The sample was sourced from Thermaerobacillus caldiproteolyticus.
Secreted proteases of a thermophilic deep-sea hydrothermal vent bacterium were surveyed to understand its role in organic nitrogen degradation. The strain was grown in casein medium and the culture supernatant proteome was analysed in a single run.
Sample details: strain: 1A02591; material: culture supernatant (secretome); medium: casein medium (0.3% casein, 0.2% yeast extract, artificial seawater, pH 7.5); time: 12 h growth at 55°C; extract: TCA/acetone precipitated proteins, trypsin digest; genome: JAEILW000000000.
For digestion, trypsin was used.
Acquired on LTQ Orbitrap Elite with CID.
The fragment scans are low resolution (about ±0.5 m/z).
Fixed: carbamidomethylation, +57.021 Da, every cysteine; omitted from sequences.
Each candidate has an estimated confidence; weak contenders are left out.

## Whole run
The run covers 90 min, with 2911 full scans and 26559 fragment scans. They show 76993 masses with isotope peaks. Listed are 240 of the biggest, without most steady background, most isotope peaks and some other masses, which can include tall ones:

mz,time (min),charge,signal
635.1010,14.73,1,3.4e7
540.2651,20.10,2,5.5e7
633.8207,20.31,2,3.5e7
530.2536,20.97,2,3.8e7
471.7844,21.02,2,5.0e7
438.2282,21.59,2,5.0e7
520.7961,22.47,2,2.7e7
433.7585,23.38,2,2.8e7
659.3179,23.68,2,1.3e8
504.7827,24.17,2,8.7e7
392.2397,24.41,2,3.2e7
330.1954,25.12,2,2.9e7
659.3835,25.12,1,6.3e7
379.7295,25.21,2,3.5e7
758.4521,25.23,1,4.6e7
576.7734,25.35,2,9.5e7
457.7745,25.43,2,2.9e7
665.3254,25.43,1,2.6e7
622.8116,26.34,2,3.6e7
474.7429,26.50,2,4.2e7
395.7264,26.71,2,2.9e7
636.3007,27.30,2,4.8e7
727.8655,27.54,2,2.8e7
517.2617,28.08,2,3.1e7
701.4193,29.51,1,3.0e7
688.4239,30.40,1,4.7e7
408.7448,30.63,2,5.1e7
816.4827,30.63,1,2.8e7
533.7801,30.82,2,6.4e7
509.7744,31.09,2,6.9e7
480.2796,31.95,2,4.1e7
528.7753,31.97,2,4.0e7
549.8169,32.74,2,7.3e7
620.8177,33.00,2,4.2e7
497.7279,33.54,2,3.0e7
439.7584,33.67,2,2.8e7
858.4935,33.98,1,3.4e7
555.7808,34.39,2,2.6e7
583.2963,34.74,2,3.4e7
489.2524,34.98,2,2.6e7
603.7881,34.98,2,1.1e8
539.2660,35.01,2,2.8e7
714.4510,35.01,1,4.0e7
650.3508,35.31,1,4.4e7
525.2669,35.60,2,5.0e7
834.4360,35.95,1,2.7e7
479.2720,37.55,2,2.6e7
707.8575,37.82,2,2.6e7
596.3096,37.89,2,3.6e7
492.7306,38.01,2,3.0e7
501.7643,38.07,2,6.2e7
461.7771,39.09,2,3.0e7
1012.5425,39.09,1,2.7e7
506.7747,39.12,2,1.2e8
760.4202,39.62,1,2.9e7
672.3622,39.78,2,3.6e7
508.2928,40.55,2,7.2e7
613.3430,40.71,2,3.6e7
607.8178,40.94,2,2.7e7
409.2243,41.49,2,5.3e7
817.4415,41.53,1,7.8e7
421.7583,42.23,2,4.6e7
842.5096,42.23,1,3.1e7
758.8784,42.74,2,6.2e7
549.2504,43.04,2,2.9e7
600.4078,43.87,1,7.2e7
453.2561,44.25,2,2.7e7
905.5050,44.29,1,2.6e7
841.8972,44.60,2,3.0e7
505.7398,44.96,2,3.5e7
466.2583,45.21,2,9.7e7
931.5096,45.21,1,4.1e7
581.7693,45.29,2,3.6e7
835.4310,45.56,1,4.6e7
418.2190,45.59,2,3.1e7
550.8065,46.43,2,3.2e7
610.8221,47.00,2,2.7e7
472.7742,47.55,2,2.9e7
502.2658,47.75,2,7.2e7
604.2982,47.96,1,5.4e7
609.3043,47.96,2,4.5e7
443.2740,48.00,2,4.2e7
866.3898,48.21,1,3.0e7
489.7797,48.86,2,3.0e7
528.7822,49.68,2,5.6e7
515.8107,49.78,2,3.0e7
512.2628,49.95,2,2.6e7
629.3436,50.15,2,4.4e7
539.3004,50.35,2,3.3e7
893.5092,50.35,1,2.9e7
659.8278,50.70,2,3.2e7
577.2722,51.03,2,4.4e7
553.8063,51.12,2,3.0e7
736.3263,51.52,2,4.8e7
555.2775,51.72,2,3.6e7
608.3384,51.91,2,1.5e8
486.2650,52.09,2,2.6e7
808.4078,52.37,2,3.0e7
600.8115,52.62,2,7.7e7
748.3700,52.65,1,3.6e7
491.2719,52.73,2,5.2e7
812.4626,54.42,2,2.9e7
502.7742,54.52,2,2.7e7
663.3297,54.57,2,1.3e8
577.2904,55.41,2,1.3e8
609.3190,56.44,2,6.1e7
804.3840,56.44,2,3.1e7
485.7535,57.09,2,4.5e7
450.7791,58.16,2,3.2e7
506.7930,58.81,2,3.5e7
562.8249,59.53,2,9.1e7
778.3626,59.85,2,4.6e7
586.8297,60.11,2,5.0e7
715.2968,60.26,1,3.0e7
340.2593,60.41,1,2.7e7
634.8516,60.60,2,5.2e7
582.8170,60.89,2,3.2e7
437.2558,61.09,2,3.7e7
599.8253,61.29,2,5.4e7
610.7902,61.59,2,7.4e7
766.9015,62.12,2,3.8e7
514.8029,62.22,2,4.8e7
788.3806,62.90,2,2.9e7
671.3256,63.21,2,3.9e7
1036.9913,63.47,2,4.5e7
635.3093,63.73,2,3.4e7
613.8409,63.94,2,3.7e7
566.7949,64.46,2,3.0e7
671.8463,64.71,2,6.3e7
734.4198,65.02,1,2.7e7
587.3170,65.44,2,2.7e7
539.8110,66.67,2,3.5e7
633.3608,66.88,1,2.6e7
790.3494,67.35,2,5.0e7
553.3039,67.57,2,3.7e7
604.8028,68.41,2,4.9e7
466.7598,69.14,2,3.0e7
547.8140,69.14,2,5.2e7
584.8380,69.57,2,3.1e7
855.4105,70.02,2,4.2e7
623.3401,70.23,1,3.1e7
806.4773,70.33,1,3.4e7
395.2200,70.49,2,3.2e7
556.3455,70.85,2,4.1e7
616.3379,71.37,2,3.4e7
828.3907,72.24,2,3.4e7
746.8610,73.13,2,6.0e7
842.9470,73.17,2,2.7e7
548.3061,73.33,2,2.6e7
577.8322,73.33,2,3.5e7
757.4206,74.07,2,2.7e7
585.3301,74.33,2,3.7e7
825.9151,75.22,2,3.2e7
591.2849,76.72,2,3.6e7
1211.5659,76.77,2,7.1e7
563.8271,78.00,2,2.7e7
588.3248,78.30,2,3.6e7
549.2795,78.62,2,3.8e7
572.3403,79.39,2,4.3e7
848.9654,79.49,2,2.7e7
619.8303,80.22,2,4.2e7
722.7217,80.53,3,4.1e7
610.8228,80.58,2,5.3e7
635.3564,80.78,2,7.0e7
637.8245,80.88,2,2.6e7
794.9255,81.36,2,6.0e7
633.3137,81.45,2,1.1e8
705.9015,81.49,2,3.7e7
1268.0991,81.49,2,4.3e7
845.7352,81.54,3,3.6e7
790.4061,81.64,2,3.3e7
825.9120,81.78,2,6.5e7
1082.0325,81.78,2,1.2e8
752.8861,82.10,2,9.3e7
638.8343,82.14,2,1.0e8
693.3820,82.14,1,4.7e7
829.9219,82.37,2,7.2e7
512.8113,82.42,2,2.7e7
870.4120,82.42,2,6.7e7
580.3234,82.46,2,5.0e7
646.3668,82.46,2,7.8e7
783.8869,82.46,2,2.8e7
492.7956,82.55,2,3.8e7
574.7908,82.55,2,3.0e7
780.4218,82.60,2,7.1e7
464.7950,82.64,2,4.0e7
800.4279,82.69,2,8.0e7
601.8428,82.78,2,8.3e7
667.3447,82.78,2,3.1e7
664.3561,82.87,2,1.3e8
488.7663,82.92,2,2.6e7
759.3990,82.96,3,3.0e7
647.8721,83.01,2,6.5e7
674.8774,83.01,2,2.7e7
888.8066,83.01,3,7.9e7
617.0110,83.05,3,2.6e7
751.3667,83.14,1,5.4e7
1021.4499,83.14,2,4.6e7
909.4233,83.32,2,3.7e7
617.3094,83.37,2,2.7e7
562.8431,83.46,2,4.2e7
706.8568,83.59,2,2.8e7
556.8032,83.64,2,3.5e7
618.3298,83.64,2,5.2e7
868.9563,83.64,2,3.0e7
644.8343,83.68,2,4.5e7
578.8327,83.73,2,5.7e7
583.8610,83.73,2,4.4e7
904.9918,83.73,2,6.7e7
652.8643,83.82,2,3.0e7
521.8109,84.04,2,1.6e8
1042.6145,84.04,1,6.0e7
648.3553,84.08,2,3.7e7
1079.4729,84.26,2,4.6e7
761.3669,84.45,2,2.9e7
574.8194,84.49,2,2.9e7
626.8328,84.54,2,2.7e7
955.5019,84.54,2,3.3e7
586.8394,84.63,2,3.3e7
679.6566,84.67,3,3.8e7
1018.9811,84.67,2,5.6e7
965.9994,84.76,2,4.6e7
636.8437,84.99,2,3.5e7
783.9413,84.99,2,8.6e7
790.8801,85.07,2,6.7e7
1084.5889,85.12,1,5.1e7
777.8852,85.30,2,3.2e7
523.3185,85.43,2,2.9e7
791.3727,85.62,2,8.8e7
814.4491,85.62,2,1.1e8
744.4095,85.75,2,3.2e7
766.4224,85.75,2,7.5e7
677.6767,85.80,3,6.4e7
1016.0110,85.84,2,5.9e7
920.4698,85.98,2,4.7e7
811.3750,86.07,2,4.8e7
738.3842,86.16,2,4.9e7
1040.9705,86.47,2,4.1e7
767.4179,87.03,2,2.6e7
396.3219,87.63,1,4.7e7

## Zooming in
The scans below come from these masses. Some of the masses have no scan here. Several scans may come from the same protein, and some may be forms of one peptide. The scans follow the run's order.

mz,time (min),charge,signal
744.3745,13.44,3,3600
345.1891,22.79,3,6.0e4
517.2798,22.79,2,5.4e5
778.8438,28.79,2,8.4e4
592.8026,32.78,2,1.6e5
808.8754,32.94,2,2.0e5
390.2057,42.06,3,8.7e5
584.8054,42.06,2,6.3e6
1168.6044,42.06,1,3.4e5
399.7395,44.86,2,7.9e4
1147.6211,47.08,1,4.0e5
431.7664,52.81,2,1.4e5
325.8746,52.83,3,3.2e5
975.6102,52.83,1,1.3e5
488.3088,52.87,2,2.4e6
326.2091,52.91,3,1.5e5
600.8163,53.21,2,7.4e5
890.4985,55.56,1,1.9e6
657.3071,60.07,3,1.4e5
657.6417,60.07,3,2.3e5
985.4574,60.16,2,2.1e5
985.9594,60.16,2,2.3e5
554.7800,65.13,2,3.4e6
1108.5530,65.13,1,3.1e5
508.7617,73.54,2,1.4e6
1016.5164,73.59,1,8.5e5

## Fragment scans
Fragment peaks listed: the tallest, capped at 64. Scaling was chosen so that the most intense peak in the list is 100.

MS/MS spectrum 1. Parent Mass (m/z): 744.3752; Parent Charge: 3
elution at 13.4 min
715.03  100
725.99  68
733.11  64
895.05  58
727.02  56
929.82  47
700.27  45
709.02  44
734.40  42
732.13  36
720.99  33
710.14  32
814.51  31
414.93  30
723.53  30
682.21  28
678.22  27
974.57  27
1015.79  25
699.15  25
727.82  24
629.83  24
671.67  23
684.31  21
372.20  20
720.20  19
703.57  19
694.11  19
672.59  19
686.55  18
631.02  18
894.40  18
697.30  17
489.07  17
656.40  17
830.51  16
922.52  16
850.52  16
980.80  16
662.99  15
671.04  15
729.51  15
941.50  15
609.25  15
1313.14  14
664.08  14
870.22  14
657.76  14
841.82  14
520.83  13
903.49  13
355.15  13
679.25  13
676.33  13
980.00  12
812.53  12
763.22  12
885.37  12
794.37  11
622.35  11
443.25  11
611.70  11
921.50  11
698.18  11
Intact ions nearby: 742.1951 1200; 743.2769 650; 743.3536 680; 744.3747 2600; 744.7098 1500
Call: not identified

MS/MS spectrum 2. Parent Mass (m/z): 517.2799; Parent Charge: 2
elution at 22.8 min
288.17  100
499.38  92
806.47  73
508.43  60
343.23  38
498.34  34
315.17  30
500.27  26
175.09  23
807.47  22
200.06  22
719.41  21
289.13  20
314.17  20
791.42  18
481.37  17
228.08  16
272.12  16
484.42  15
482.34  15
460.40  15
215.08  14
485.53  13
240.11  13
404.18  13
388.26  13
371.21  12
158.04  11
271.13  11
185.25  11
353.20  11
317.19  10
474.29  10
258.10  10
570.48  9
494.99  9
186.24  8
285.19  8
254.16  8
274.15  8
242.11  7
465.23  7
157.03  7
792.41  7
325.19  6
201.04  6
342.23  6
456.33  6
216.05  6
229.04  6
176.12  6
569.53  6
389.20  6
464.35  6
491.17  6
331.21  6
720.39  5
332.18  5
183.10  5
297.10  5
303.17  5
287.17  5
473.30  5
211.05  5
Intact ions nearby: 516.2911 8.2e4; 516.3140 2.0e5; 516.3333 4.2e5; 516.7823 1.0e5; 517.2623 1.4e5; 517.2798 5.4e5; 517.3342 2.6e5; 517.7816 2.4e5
Call: NLSSEDIKK - 0.95
From: Serine protease (HNR31_002892, A0A7V9Z8Q4, Thermaerobacillus caldiproteolyticus)
Peak labels: 388.26 [y3], 719.41 [y6], 806.47 [y7], 460.40 [y8^2+], 228.08 [b2], 315.17 [b3], 258.10 [y2-NH3], 371.21 [y3-NH3], 211.05 [b2-NH3], 297.10 [b3-H2O], 200.06 [a2], 287.17 [a3], 508.43 [precursor-H2O^2+], 720.39 [y6 iso1], 807.47 [y7 iso1]

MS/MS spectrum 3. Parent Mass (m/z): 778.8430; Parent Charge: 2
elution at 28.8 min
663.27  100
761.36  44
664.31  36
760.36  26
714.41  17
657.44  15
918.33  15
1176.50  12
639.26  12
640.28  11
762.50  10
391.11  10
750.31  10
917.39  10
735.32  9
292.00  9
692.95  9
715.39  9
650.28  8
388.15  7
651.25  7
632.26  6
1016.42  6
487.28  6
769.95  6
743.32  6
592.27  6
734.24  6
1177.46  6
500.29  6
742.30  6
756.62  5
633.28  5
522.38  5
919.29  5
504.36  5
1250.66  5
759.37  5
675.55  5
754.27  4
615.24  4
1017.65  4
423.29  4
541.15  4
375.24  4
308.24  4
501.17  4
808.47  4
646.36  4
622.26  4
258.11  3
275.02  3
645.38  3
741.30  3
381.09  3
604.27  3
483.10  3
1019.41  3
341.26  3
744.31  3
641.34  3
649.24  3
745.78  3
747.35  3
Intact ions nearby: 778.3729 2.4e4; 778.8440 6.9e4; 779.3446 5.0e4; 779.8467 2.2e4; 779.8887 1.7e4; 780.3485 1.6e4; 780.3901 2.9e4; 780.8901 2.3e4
Call: TAAHCVYDTYNNK - 0.99
From: Serine protease (HNR31_002892, A0A7V9Z8Q4, Thermaerobacillus caldiproteolyticus)
Peak labels: 375.24 [y3], 639.26 [y5], 754.27 [y6], 917.39 [y7], 1016.42 [y8], 1176.50 [y9], 657.44 [y10^2+], 692.95 [y11^2+], 381.09 [b4], 541.15 [b5], 918.33 [b8], 1019.41 [b9], 769.95 [precursor-H2O^2+], 919.29 [b8 iso1], 1177.46 [y9 iso1]

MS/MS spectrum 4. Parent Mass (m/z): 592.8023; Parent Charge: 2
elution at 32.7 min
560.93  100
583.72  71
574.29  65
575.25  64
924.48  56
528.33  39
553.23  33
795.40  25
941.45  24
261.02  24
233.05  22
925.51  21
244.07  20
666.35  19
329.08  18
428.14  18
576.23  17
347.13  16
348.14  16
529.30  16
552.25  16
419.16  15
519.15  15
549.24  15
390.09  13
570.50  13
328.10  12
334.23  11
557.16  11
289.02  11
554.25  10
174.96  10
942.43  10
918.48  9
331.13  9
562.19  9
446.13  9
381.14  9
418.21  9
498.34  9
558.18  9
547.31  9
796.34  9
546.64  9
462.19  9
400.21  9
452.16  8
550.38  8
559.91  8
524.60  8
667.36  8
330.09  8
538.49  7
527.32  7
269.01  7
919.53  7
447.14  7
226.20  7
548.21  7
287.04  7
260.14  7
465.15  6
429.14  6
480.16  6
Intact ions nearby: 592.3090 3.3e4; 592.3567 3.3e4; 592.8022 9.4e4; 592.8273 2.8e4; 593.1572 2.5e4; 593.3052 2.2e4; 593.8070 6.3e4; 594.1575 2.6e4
Call: M[Oxidation]IEELTAHPK - 0.99
From: TatD DNase family protein (HNR31_003511, A0A7V9Z9S8, Thermaerobacillus caldiproteolyticus)
Peak labels: 244.07 [y2], 381.14 [y3], 452.16 [y4], 553.23 [y5], 666.35 [y6], 795.40 [y7], 924.48 [y8], 261.02 [b2], 390.09 [b3], 519.15 [b4], 941.45 [b8], 226.20 [y2-H2O], 233.05 [a2], 583.72 [precursor-H2O^2+], 554.25 [y5 iso1], 667.36 [y6 iso1], 796.34 [y7 iso1], 925.51 [y8 iso1], 942.43 [b8 iso1]

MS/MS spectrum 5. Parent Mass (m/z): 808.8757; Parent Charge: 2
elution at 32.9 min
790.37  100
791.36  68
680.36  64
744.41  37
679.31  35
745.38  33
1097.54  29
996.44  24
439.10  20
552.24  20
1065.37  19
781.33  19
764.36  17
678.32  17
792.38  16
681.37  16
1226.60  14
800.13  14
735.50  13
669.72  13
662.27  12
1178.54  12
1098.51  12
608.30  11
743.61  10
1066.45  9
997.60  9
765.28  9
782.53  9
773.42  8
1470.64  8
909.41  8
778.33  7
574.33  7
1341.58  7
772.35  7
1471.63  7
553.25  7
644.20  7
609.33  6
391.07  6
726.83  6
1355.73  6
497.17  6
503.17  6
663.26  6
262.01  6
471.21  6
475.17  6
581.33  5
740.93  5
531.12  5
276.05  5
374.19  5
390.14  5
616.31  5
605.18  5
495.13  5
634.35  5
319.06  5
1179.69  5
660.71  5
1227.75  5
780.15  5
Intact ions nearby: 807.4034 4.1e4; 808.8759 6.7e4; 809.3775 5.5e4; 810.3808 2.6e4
Call: FNEETSKNDIYEK - 0.99
From: Serine protease (HNR31_002892, A0A7V9Z8Q4, Thermaerobacillus caldiproteolyticus)
Peak labels: 276.05 [y2], 439.10 [y3], 552.24 [y4], 781.33 [y6], 909.41 [y7], 996.44 [y8], 1097.54 [y9], 1226.60 [y10], 1355.73 [y11], 678.32 [y11^2+], 735.50 [y12^2+], 262.01 [b2], 391.07 [b3], 1065.37 [b9], 1178.54 [b10], 1341.58 [b11], 1470.64 [b12], 764.36 [y6-NH3], 374.19 [b3-NH3], 503.17 [b4-NH3], 800.13 [precursor-H2O^2+], 553.25 [y4 iso1], 765.28 [y6-NH3 iso1], 782.53 [y6 iso1], 997.60 [y8 iso1], 1066.45 [b9 iso1], 1098.51 [y9 iso1], 1179.69 [b10 iso1], 1227.75 [y10 iso1], 1471.63 [b12 iso1]

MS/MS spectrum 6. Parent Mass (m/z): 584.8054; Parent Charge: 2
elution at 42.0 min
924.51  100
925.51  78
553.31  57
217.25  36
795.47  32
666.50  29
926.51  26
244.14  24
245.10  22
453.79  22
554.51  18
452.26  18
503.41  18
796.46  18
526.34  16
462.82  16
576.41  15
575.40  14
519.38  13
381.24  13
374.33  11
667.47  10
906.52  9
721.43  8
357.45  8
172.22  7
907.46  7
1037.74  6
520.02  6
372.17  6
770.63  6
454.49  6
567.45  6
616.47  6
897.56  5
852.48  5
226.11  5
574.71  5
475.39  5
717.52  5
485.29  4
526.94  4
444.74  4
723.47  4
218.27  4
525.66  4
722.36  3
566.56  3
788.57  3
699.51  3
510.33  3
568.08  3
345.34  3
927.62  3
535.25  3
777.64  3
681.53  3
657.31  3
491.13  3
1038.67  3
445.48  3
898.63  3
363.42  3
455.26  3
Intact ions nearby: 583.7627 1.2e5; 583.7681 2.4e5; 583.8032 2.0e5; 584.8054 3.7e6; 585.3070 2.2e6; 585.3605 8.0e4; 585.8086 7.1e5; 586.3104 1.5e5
Against scan 4, this peptide measures about 15.99 Da lighter. The peaks in common include scan 4's y2, y3, y4, y5, y6, y7 and y8. Shifted by that mass: scan 4's b3 to 374.33.
Call: MIEELTAHPK - 0.99
From: TatD DNase family protein (HNR31_003511, A0A7V9Z9S8, Thermaerobacillus caldiproteolyticus)
Peak labels: 244.14 [y2], 381.24 [y3], 452.26 [y4], 553.31 [y5], 666.50 [y6], 795.47 [y7], 924.51 [y8], 462.82 [y8^2+], 1037.74 [y9], 519.38 [y9^2+], 374.33 [b3], 616.47 [b5], 717.52 [b6], 226.11 [y2-H2O], 535.25 [y5-H2O], 906.52 [y8-H2O], 453.79 [y8-H2O^2+], 485.29 [b4-H2O], 217.25 [a2], 554.51 [y5 iso1], 667.47 [y6 iso1], 796.46 [y7 iso1], 1038.67 [y9 iso1]

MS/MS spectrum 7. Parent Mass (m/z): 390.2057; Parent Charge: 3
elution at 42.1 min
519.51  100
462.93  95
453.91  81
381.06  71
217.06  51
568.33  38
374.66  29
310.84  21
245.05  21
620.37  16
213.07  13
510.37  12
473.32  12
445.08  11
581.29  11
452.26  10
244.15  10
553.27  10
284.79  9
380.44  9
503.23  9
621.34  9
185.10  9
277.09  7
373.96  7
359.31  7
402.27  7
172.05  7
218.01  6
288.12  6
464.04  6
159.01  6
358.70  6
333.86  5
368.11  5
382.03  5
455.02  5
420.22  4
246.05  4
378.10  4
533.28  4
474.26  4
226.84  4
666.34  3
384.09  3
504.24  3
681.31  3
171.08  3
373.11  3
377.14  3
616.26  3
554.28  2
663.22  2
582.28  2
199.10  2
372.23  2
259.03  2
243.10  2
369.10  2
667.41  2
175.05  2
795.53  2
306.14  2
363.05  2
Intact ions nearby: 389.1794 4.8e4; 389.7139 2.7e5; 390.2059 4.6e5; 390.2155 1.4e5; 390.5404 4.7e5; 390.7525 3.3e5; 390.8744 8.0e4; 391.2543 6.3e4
The same neutral mass as scan 6, at another charge and at about the same time. The peaks in common include that scan's y2, y3, y4, y5, y6, y7, y8^2+ and y9^2+.
Call: MIEELTAHPK - 0.99
From: TatD DNase family protein (HNR31_003511, A0A7V9Z9S8, Thermaerobacillus caldiproteolyticus)
Peak labels: 244.15 [y2], 381.06 [y3], 452.26 [y4], 553.27 [y5], 277.09 [y5^2+], 185.10 [y5^3+], 666.34 [y6], 333.86 [y6^2+], 795.53 [y7], 462.93 [y8^2+], 519.51 [y9^2+], 245.05 [b2], 503.23 [b4], 616.26 [b5], 510.37 [y9-H2O^2+], 217.06 [a2], 382.03 [y3 iso1], 504.24 [b4 iso1], 554.28 [y5 iso1]

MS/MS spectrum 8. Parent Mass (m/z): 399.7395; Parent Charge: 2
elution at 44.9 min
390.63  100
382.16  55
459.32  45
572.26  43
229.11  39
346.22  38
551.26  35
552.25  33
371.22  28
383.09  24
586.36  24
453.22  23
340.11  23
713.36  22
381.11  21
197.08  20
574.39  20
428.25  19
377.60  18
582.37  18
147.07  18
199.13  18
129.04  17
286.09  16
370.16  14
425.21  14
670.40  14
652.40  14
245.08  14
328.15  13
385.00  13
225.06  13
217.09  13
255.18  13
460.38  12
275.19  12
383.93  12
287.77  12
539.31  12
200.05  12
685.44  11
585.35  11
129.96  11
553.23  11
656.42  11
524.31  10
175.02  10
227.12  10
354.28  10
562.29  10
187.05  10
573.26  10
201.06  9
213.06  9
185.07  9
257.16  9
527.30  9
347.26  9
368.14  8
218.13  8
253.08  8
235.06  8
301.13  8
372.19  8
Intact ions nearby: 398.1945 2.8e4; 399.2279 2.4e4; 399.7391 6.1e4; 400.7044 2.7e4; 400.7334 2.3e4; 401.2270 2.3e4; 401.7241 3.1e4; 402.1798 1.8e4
Call: [Gln->pyro-Glu]-QIDLAKK - 0.85
From: TatD DNase family protein (HNR31_003511, A0A7V9Z9S8, Thermaerobacillus caldiproteolyticus)
Peak labels: 147.07 [y1], 275.19 [y2], 346.22 [y3], 459.32 [y4], 574.39 [y5], 287.77 [y5^2+], 225.06 [b2], 340.11 [b3], 453.22 [b4], 524.31 [b5], 652.40 [b6], 129.04 [y1-H2O], 257.16 [y2-H2O], 670.40 [y6-NH3], 197.08 [a2], 390.63 [precursor-H2O^2+], 460.38 [y4 iso1]

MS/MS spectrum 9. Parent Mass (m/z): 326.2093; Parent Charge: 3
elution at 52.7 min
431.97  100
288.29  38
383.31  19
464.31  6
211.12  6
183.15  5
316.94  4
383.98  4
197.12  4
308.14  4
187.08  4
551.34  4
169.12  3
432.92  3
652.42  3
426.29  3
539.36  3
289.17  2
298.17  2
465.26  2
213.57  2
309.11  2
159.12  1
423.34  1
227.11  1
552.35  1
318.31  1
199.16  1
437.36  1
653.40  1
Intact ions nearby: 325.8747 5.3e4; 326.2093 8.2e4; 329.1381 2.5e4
Call: LPIIIHNR picked at isotope +1 - 0.99
From: TatD DNase family protein (HNR31_003511, A0A7V9Z9S8, Thermaerobacillus caldiproteolyticus)
Peak labels: 426.29 [y3], 539.36 [y4], 652.42 [y5], 383.31 [y6^2+], 431.97 [y7^2+], 288.29 [y7^3+], 211.12 [b2], 437.36 [b4], 183.15 [a2], 653.40 [y5 iso1]

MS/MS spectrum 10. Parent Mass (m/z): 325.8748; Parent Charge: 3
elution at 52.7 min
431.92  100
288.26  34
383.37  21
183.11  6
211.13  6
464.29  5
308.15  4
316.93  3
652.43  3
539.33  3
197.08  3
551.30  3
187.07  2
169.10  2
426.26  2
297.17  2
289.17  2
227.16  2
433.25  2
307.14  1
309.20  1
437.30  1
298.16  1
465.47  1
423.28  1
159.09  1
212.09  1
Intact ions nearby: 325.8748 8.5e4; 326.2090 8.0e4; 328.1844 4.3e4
Call: LPIIIHNR - 0.99
From: TatD DNase family protein (HNR31_003511, A0A7V9Z9S8, Thermaerobacillus caldiproteolyticus)
Peak labels: 426.26 [y3], 539.33 [y4], 652.43 [y5], 383.37 [y6^2+], 431.92 [y7^2+], 288.26 [y7^3+], 211.13 [b2], 437.30 [b4], 183.11 [a2]

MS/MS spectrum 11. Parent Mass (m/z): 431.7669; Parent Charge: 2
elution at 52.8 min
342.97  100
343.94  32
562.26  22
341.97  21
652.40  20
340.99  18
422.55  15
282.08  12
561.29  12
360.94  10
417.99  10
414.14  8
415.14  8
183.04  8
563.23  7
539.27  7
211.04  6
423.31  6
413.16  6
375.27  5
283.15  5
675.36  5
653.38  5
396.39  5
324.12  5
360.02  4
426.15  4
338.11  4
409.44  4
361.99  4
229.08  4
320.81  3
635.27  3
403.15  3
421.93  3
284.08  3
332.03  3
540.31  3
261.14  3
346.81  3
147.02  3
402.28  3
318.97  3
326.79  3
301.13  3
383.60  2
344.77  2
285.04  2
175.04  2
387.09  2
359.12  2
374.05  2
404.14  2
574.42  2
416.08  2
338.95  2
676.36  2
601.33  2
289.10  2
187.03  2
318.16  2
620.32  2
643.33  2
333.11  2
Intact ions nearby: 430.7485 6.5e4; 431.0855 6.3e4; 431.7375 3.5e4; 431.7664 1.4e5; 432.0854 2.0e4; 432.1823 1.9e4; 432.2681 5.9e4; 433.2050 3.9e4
Compared with scan 10, the neutral mass is about 113.08 Da lighter. The two peak together, so the shorter may have broken off the longer in the ion source. Shared peaks include that scan's y3, y4 and y5. Shifted by that mass: that scan's b4 to 324.12 (b3 here).
Call: PIIIHNR - 0.99
From: TatD DNase family protein (HNR31_003511, A0A7V9Z9S8, Thermaerobacillus caldiproteolyticus)
Peak labels: 175.04 [y1], 289.10 [y2], 426.15 [y3], 539.27 [y4], 652.40 [y5], 211.04 [b2], 324.12 [b3], 574.42 [b5], 183.04 [a2], 422.55 [precursor-H2O^2+], 540.31 [y4 iso1], 653.38 [y5 iso1]

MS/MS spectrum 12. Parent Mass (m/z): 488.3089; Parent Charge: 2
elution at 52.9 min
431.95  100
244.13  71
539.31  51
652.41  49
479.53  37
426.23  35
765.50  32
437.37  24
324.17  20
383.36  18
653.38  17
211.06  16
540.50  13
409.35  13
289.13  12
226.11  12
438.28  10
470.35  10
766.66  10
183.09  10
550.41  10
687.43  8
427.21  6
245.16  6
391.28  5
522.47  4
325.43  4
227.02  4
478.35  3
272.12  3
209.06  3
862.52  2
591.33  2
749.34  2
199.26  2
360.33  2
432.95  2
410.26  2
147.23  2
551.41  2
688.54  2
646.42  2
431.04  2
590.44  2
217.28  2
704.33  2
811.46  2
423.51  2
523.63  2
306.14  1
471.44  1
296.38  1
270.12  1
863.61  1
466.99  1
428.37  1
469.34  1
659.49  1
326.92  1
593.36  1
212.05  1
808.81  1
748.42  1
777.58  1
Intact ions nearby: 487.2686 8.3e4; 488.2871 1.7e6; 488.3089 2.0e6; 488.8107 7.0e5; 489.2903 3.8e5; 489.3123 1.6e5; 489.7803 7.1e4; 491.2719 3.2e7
Same neutral mass as scan 10, in a different charge state and at about the same time. Recurring here: scan 10's b2, b4, y3, y4, y5, y6^2+ and y7^2+.
Call: LPIIIHNR - 0.99
From: TatD DNase family protein (HNR31_003511, A0A7V9Z9S8, Thermaerobacillus caldiproteolyticus)
Peak labels: 289.13 [y2], 426.23 [y3], 539.31 [y4], 652.41 [y5], 765.50 [y6], 383.36 [y6^2+], 862.52 [y7], 431.95 [y7^2+], 211.06 [b2], 324.17 [b3], 437.37 [b4], 550.41 [b5], 687.43 [b6], 272.12 [y2-NH3], 183.09 [a2], 409.35 [a4], 479.53 [precursor-H2O^2+], 427.21 [y3 iso1], 540.50 [y4 iso1], 551.41 [b5 iso1], 653.38 [y5 iso1], 688.54 [b6 iso1], 766.66 [y6 iso1], 863.61 [y7 iso1]

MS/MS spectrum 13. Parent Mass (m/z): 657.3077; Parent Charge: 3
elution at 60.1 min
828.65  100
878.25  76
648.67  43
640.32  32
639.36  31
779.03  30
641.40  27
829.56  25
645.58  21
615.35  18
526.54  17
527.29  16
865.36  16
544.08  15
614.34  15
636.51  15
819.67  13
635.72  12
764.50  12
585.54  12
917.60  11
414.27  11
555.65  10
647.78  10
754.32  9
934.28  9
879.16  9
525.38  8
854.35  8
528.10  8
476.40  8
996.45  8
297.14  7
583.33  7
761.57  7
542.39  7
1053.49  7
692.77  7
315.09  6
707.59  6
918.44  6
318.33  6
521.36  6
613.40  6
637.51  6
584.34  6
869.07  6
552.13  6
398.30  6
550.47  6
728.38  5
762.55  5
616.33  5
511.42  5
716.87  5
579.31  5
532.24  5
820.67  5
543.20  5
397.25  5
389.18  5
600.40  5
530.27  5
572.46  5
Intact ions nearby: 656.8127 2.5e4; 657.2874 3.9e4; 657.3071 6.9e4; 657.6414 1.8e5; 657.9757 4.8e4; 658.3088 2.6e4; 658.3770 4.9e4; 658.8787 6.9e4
Relative to scan 3, the neutral mass is about 413.23 Da heavier. The peaks in common include scan 3's y5, y6, y7 and y11^2+.
Call: NTVVTAAHCVYDTYNNK - 0.99
From: Serine protease (HNR31_002892, A0A7V9Z8Q4, Thermaerobacillus caldiproteolyticus)
Peak labels: 639.36 [y5], 754.32 [y6], 917.60 [y7], 692.77 [y11^2+], 728.38 [y12^2+], 779.03 [y13^2+], 828.65 [y14^2+], 878.25 [y15^2+], 315.09 [b3], 414.27 [b4], 1053.49 [b10], 527.29 [b10^2+], 716.87 [b13^2+], 297.14 [b3-H2O], 397.25 [b4-NH3], 640.32 [b7-NH3], 918.44 [y7 iso1]

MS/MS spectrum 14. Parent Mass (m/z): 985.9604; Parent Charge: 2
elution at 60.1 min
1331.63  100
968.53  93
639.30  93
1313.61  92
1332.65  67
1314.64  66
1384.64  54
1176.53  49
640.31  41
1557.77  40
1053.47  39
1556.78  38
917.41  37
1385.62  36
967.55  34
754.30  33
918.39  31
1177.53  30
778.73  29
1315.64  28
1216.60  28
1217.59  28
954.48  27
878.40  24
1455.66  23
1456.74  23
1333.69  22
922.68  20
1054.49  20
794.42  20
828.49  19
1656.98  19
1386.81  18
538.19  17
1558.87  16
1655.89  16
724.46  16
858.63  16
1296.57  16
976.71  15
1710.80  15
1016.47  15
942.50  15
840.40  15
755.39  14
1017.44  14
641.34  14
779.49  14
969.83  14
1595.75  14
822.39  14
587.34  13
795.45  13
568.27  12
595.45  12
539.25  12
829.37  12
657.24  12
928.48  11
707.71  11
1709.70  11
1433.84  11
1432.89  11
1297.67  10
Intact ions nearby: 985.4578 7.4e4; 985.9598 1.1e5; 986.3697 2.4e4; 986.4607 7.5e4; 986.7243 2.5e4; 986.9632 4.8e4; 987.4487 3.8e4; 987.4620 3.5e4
Call: NTVVTAAHCVYDTYNNK picked at isotope +1 - 0.99
From: Serine protease (HNR31_002892, A0A7V9Z8Q4, Thermaerobacillus caldiproteolyticus)
Peak labels: 538.19 [y4], 639.30 [y5], 754.30 [y6], 917.41 [y7], 1016.47 [y8], 1176.53 [y9], 1313.61 [y10], 1384.64 [y11], 1455.66 [y12], 1556.78 [y13], 1655.89 [y14], 828.49 [y14^2+], 928.48 [y16^2+], 794.42 [b8], 954.48 [b9], 1053.47 [b10], 1216.60 [b11], 1331.63 [b12], 1595.75 [b14], 1709.70 [b15], 1296.57 [y10-NH3], 568.27 [b6-H2O], 657.24 [b7 or y10^2+], 976.71 [precursor-H2O^2+], 640.31 [y5 iso1], 755.39 [y6 iso1], 795.45 [b8 iso1], 1054.49 [b10 iso1], 1177.53 [y9 iso1], 1297.67 [y10-NH3 iso1], 1314.64 [y10 iso1], 1332.65 [b12 iso1], 1385.62 [y11 iso1], 1456.74 [y12 iso1], 1557.77 [y13 iso1], 1656.98 [y14 iso1]

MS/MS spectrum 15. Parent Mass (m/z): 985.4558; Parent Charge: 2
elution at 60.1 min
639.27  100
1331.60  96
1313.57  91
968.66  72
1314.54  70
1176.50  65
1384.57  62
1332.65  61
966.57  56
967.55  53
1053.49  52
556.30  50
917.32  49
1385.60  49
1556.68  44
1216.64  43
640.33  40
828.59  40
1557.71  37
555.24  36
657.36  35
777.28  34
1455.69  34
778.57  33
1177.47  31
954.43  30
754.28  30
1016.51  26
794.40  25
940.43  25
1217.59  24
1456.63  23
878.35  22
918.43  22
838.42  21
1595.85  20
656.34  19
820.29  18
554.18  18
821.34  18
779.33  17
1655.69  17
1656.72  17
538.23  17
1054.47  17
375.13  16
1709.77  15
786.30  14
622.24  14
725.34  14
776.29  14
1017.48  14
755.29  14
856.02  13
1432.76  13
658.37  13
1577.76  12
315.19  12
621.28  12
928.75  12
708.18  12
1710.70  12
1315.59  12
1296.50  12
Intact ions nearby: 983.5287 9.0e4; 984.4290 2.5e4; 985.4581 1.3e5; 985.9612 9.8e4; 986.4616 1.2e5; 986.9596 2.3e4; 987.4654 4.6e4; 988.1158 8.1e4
Same neutral mass as scan 13, at another charge and at about the same time. Recurring here: that scan's b3, b10, y5, y6, y7 and y14^2+.
Call: NTVVTAAHCVYDTYNNK - 0.99
From: Serine protease (HNR31_002892, A0A7V9Z8Q4, Thermaerobacillus caldiproteolyticus)
Peak labels: 375.13 [y3], 538.23 [y4], 639.27 [y5], 754.28 [y6], 917.32 [y7], 1016.51 [y8], 1176.50 [y9], 1313.57 [y10], 1384.57 [y11], 1455.69 [y12], 1556.68 [y13], 1655.69 [y14], 828.59 [y14^2+], 928.75 [y16^2+], 315.19 [b3], 657.36 [b7], 794.40 [b8], 954.43 [b9], 1053.49 [b10], 1216.64 [b11], 1331.60 [b12], 1432.76 [b13], 1595.85 [b14], 1709.77 [b15], 621.28 [y5-H2O], 622.24 [y5-NH3], 1296.50 [y10-NH3], 1577.76 [b14-H2O], 640.33 [y5 iso1], 658.37 [b7 iso1], 755.29 [y6 iso1], 918.43 [y7 iso1], 1017.48 [y8 iso1], 1054.47 [b10 iso1], 1177.47 [y9 iso1], 1217.59 [b11 iso1], 1314.54 [y10 iso1], 1332.65 [b12 iso1], 1385.60 [y11 iso1], 1456.63 [y12 iso1], 1557.71 [y13 iso1], 1656.72 [y14 iso1], 1710.70 [b15 iso1]

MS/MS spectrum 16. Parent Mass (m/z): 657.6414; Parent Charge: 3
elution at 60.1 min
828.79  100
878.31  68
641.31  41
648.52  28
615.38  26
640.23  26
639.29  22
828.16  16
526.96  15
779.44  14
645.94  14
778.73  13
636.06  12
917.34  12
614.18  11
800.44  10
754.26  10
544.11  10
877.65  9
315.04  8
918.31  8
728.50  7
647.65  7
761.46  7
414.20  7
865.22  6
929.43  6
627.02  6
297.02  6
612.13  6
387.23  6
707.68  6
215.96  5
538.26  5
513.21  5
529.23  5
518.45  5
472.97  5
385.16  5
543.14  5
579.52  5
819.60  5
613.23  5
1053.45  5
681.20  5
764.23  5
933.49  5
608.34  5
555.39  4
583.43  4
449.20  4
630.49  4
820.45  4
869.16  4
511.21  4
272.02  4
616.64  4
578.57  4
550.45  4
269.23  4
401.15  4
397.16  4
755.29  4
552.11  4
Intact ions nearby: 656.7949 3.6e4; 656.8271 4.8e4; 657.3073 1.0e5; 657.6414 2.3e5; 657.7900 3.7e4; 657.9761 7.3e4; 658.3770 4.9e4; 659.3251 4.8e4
Call: NTVVTAAHCVYDTYNNK picked at isotope +1 - 0.99
From: Serine protease (HNR31_002892, A0A7V9Z8Q4, Thermaerobacillus caldiproteolyticus)
Peak labels: 538.26 [y4], 639.29 [y5], 754.26 [y6], 917.34 [y7], 778.73 [y13^2+], 828.79 [y14^2+], 878.31 [y15^2+], 215.96 [b2], 315.04 [b3], 414.20 [b4], 1053.45 [b10], 397.16 [b4-NH3], 640.23 [b7-NH3], 755.29 [y6 iso1], 918.31 [y7 iso1]

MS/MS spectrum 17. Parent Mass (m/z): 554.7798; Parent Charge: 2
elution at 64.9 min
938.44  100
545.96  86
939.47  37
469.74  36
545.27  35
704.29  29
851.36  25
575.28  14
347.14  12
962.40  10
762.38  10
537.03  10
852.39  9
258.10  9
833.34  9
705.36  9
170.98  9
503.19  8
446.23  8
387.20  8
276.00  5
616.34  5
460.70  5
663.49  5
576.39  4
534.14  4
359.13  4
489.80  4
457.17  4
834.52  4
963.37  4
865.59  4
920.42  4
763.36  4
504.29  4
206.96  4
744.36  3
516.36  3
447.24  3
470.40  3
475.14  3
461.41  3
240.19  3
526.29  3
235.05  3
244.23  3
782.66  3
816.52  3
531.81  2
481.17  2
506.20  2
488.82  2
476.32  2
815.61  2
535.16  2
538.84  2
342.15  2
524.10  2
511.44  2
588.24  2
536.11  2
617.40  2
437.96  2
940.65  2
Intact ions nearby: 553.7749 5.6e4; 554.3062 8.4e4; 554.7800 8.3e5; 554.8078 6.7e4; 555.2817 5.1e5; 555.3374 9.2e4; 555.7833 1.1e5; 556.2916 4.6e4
Call: GISFEEVAEK - 0.99
From: TatD DNase family protein (HNR31_003511, A0A7V9Z9S8, Thermaerobacillus caldiproteolyticus)
Peak labels: 276.00 [y2], 347.14 [y3], 446.23 [y4], 575.28 [y5], 704.29 [y6], 851.36 [y7], 938.44 [y8], 469.74 [y8^2+], 526.29 [y9^2+], 170.98 [b2], 258.10 [b3], 534.14 [b5], 762.38 [b7], 833.34 [b8], 962.40 [b9], 920.42 [y8-H2O], 240.19 [b3-H2O], 387.20 [b4-H2O], 744.36 [b7-H2O], 506.20 [a5], 545.96 [precursor-H2O^2+], 447.24 [y4 iso1], 576.39 [y5 iso1], 705.36 [y6 iso1], 763.36 [b7 iso1], 834.52 [b8 iso1], 852.39 [y7 iso1], 939.47 [y8 iso1], 963.37 [b9 iso1]

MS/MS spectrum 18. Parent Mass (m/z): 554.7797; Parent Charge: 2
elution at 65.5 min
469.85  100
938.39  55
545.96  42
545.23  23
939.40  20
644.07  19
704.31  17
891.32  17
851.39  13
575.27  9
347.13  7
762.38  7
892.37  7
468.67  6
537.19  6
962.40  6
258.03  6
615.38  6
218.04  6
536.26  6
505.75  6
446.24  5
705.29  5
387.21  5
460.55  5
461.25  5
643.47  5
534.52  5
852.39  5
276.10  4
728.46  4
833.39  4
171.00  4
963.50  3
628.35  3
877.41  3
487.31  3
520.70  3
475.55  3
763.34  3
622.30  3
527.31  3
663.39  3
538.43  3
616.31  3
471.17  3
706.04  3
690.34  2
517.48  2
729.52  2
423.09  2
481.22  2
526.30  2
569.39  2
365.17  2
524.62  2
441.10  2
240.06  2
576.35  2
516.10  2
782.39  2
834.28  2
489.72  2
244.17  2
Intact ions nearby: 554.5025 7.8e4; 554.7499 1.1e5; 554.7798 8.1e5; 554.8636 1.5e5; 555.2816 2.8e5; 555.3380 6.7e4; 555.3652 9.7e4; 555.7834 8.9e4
The same precursor as scan 17. Shared peaks include that scan's y2, y3, y4, y5, y6, y7, y8 and y8^2+.
Call: GISFEEVAEK - 0.99
From: TatD DNase family protein (HNR31_003511, A0A7V9Z9S8, Thermaerobacillus caldiproteolyticus)
Peak labels: 276.10 [y2], 347.13 [y3], 446.24 [y4], 575.27 [y5], 704.31 [y6], 851.39 [y7], 938.39 [y8], 469.85 [y8^2+], 171.00 [b2], 663.39 [b6], 762.38 [b7], 962.40 [b9], 240.06 [b3-H2O], 387.21 [b4-H2O], 545.96 [precursor-H2O^2+], 576.35 [y5 iso1], 705.29 [y6 iso1], 763.34 [b7 iso1], 852.39 [y7 iso1], 939.40 [y8 iso1], 963.50 [b9 iso1]

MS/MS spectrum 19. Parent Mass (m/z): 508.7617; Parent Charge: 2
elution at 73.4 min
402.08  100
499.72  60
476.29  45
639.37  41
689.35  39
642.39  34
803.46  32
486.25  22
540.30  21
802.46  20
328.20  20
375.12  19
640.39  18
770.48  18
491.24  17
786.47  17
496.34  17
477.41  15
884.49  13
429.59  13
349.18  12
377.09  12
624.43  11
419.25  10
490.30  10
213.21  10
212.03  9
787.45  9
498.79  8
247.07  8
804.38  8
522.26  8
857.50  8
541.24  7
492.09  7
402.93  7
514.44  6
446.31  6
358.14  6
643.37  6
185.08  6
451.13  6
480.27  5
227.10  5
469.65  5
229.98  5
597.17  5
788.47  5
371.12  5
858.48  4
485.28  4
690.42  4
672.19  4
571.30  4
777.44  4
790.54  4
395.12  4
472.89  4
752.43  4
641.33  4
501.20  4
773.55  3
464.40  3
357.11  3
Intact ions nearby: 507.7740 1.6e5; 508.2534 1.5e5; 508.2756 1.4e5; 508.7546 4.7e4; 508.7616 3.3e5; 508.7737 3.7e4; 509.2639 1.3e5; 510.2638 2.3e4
Call: ILTWGAQNN - 0.99
From: Serine protease (HNR31_002892, A0A7V9Z8Q4, Thermaerobacillus caldiproteolyticus)
Peak labels: 247.07 [y2], 375.12 [y3], 446.31 [y4], 689.35 [y6], 227.10 [b2], 328.20 [b3], 514.44 [b4], 571.30 [b5], 642.39 [b6], 770.48 [b7], 884.49 [b8], 357.11 [y3-H2O], 358.14 [y3-NH3], 485.28 [y5-H2O], 486.25 [y5-NH3], 496.34 [b4-H2O], 624.43 [b6-H2O], 752.43 [b7-H2O], 499.72 [precursor-H2O^2+], 643.37 [b6 iso1], 690.42 [y6 iso1]

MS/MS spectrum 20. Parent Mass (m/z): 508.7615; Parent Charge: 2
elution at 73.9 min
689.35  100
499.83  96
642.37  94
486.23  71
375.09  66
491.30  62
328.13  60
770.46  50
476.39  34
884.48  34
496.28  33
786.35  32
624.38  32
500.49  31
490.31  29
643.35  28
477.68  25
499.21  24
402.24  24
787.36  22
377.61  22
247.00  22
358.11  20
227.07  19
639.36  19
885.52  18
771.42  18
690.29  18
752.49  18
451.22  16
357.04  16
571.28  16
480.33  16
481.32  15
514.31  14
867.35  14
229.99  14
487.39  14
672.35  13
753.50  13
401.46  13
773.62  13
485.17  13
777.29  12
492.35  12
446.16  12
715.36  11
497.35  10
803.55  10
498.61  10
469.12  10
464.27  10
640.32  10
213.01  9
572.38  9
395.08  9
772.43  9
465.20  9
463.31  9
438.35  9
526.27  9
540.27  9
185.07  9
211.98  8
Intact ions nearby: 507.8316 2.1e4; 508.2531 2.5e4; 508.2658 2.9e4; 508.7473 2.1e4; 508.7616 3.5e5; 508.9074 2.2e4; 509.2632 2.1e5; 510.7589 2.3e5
The same precursor as scan 19. Recurring here: that scan's b5, b6, b7, b8, y2, y3, y4 and y6.
Call: ILTWGAQNN - 0.99
From: Serine protease (HNR31_002892, A0A7V9Z8Q4, Thermaerobacillus caldiproteolyticus)
Peak labels: 247.00 [y2], 375.09 [y3], 446.16 [y4], 689.35 [y6], 227.07 [b2], 328.13 [b3], 514.31 [b4], 571.28 [b5], 642.37 [b6], 770.46 [b7], 884.48 [b8], 357.04 [y3-H2O], 358.11 [y3-NH3], 496.28 [b4-H2O], 624.38 [b6-H2O], 867.35 [b8-NH3], 499.83 [precursor-H2O^2+], 497.35 [b4-H2O iso1], 643.35 [b6 iso1], 690.29 [y6 iso1], 771.42 [b7 iso1], 885.52 [b8 iso1]

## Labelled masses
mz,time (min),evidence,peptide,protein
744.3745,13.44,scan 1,unknown,-
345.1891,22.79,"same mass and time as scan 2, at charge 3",NLSSEDIKK,Serine protease (A0A7V9Z8Q4)
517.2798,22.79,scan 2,NLSSEDIKK,Serine protease (A0A7V9Z8Q4)
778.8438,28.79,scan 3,TAAHCVYDTYNNK,Serine protease (A0A7V9Z8Q4)
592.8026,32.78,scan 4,M[Oxidation]IEELTAHPK,TatD DNase family protein (A0A7V9Z9S8)
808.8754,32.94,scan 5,FNEETSKNDIYEK,Serine protease (A0A7V9Z8Q4)
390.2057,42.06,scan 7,MIEELTAHPK,TatD DNase family protein (A0A7V9Z9S8)
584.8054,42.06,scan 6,MIEELTAHPK,TatD DNase family protein (A0A7V9Z9S8)
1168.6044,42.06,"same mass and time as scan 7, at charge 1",MIEELTAHPK,TatD DNase family protein (A0A7V9Z9S8)
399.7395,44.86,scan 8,[Gln->pyro-Glu]-QIDLAKK,TatD DNase family protein (A0A7V9Z9S8)
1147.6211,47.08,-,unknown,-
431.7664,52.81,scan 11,PIIIHNR,TatD DNase family protein (A0A7V9Z9S8)
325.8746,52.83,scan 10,LPIIIHNR,TatD DNase family protein (A0A7V9Z9S8)
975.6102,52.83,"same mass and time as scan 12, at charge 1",LPIIIHNR,TatD DNase family protein (A0A7V9Z9S8)
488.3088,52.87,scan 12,LPIIIHNR,TatD DNase family protein (A0A7V9Z9S8)
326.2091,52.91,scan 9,LPIIIHNR picked at isotope +1,TatD DNase family protein (A0A7V9Z9S8)
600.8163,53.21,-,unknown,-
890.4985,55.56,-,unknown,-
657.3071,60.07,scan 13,NTVVTAAHCVYDTYNNK,Serine protease (A0A7V9Z8Q4)
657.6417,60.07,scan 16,NTVVTAAHCVYDTYNNK picked at isotope +1,Serine protease (A0A7V9Z8Q4)
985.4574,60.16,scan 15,NTVVTAAHCVYDTYNNK,Serine protease (A0A7V9Z8Q4)
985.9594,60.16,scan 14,NTVVTAAHCVYDTYNNK picked at isotope +1,Serine protease (A0A7V9Z8Q4)
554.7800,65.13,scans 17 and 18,GISFEEVAEK,TatD DNase family protein (A0A7V9Z9S8)
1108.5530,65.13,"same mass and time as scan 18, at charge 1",GISFEEVAEK,TatD DNase family protein (A0A7V9Z9S8)
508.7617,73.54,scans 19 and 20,ILTWGAQNN,Serine protease (A0A7V9Z8Q4)
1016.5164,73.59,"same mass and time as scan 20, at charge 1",ILTWGAQNN,Serine protease (A0A7V9Z8Q4)

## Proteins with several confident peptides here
- Scans 2, 3, 5, 13, 14, 15, 16, 19 and 20: 5 peptides of Serine protease (HNR31_002892, A0A7V9Z8Q4, Thermaerobacillus caldiproteolyticus). These scans cover residues 31-43, 70-78, 158-174 and 333-341 of its 341 residues.
- Scans 4, 6, 7, 8, 9, 10, 11, 12, 17 and 18: 5 peptides of TatD DNase family protein (HNR31_003511, A0A7V9Z9S8, Thermaerobacillus caldiproteolyticus). These scans cover residues 77-86, 114-120, 123-130 and 234-243 of its 256 residues.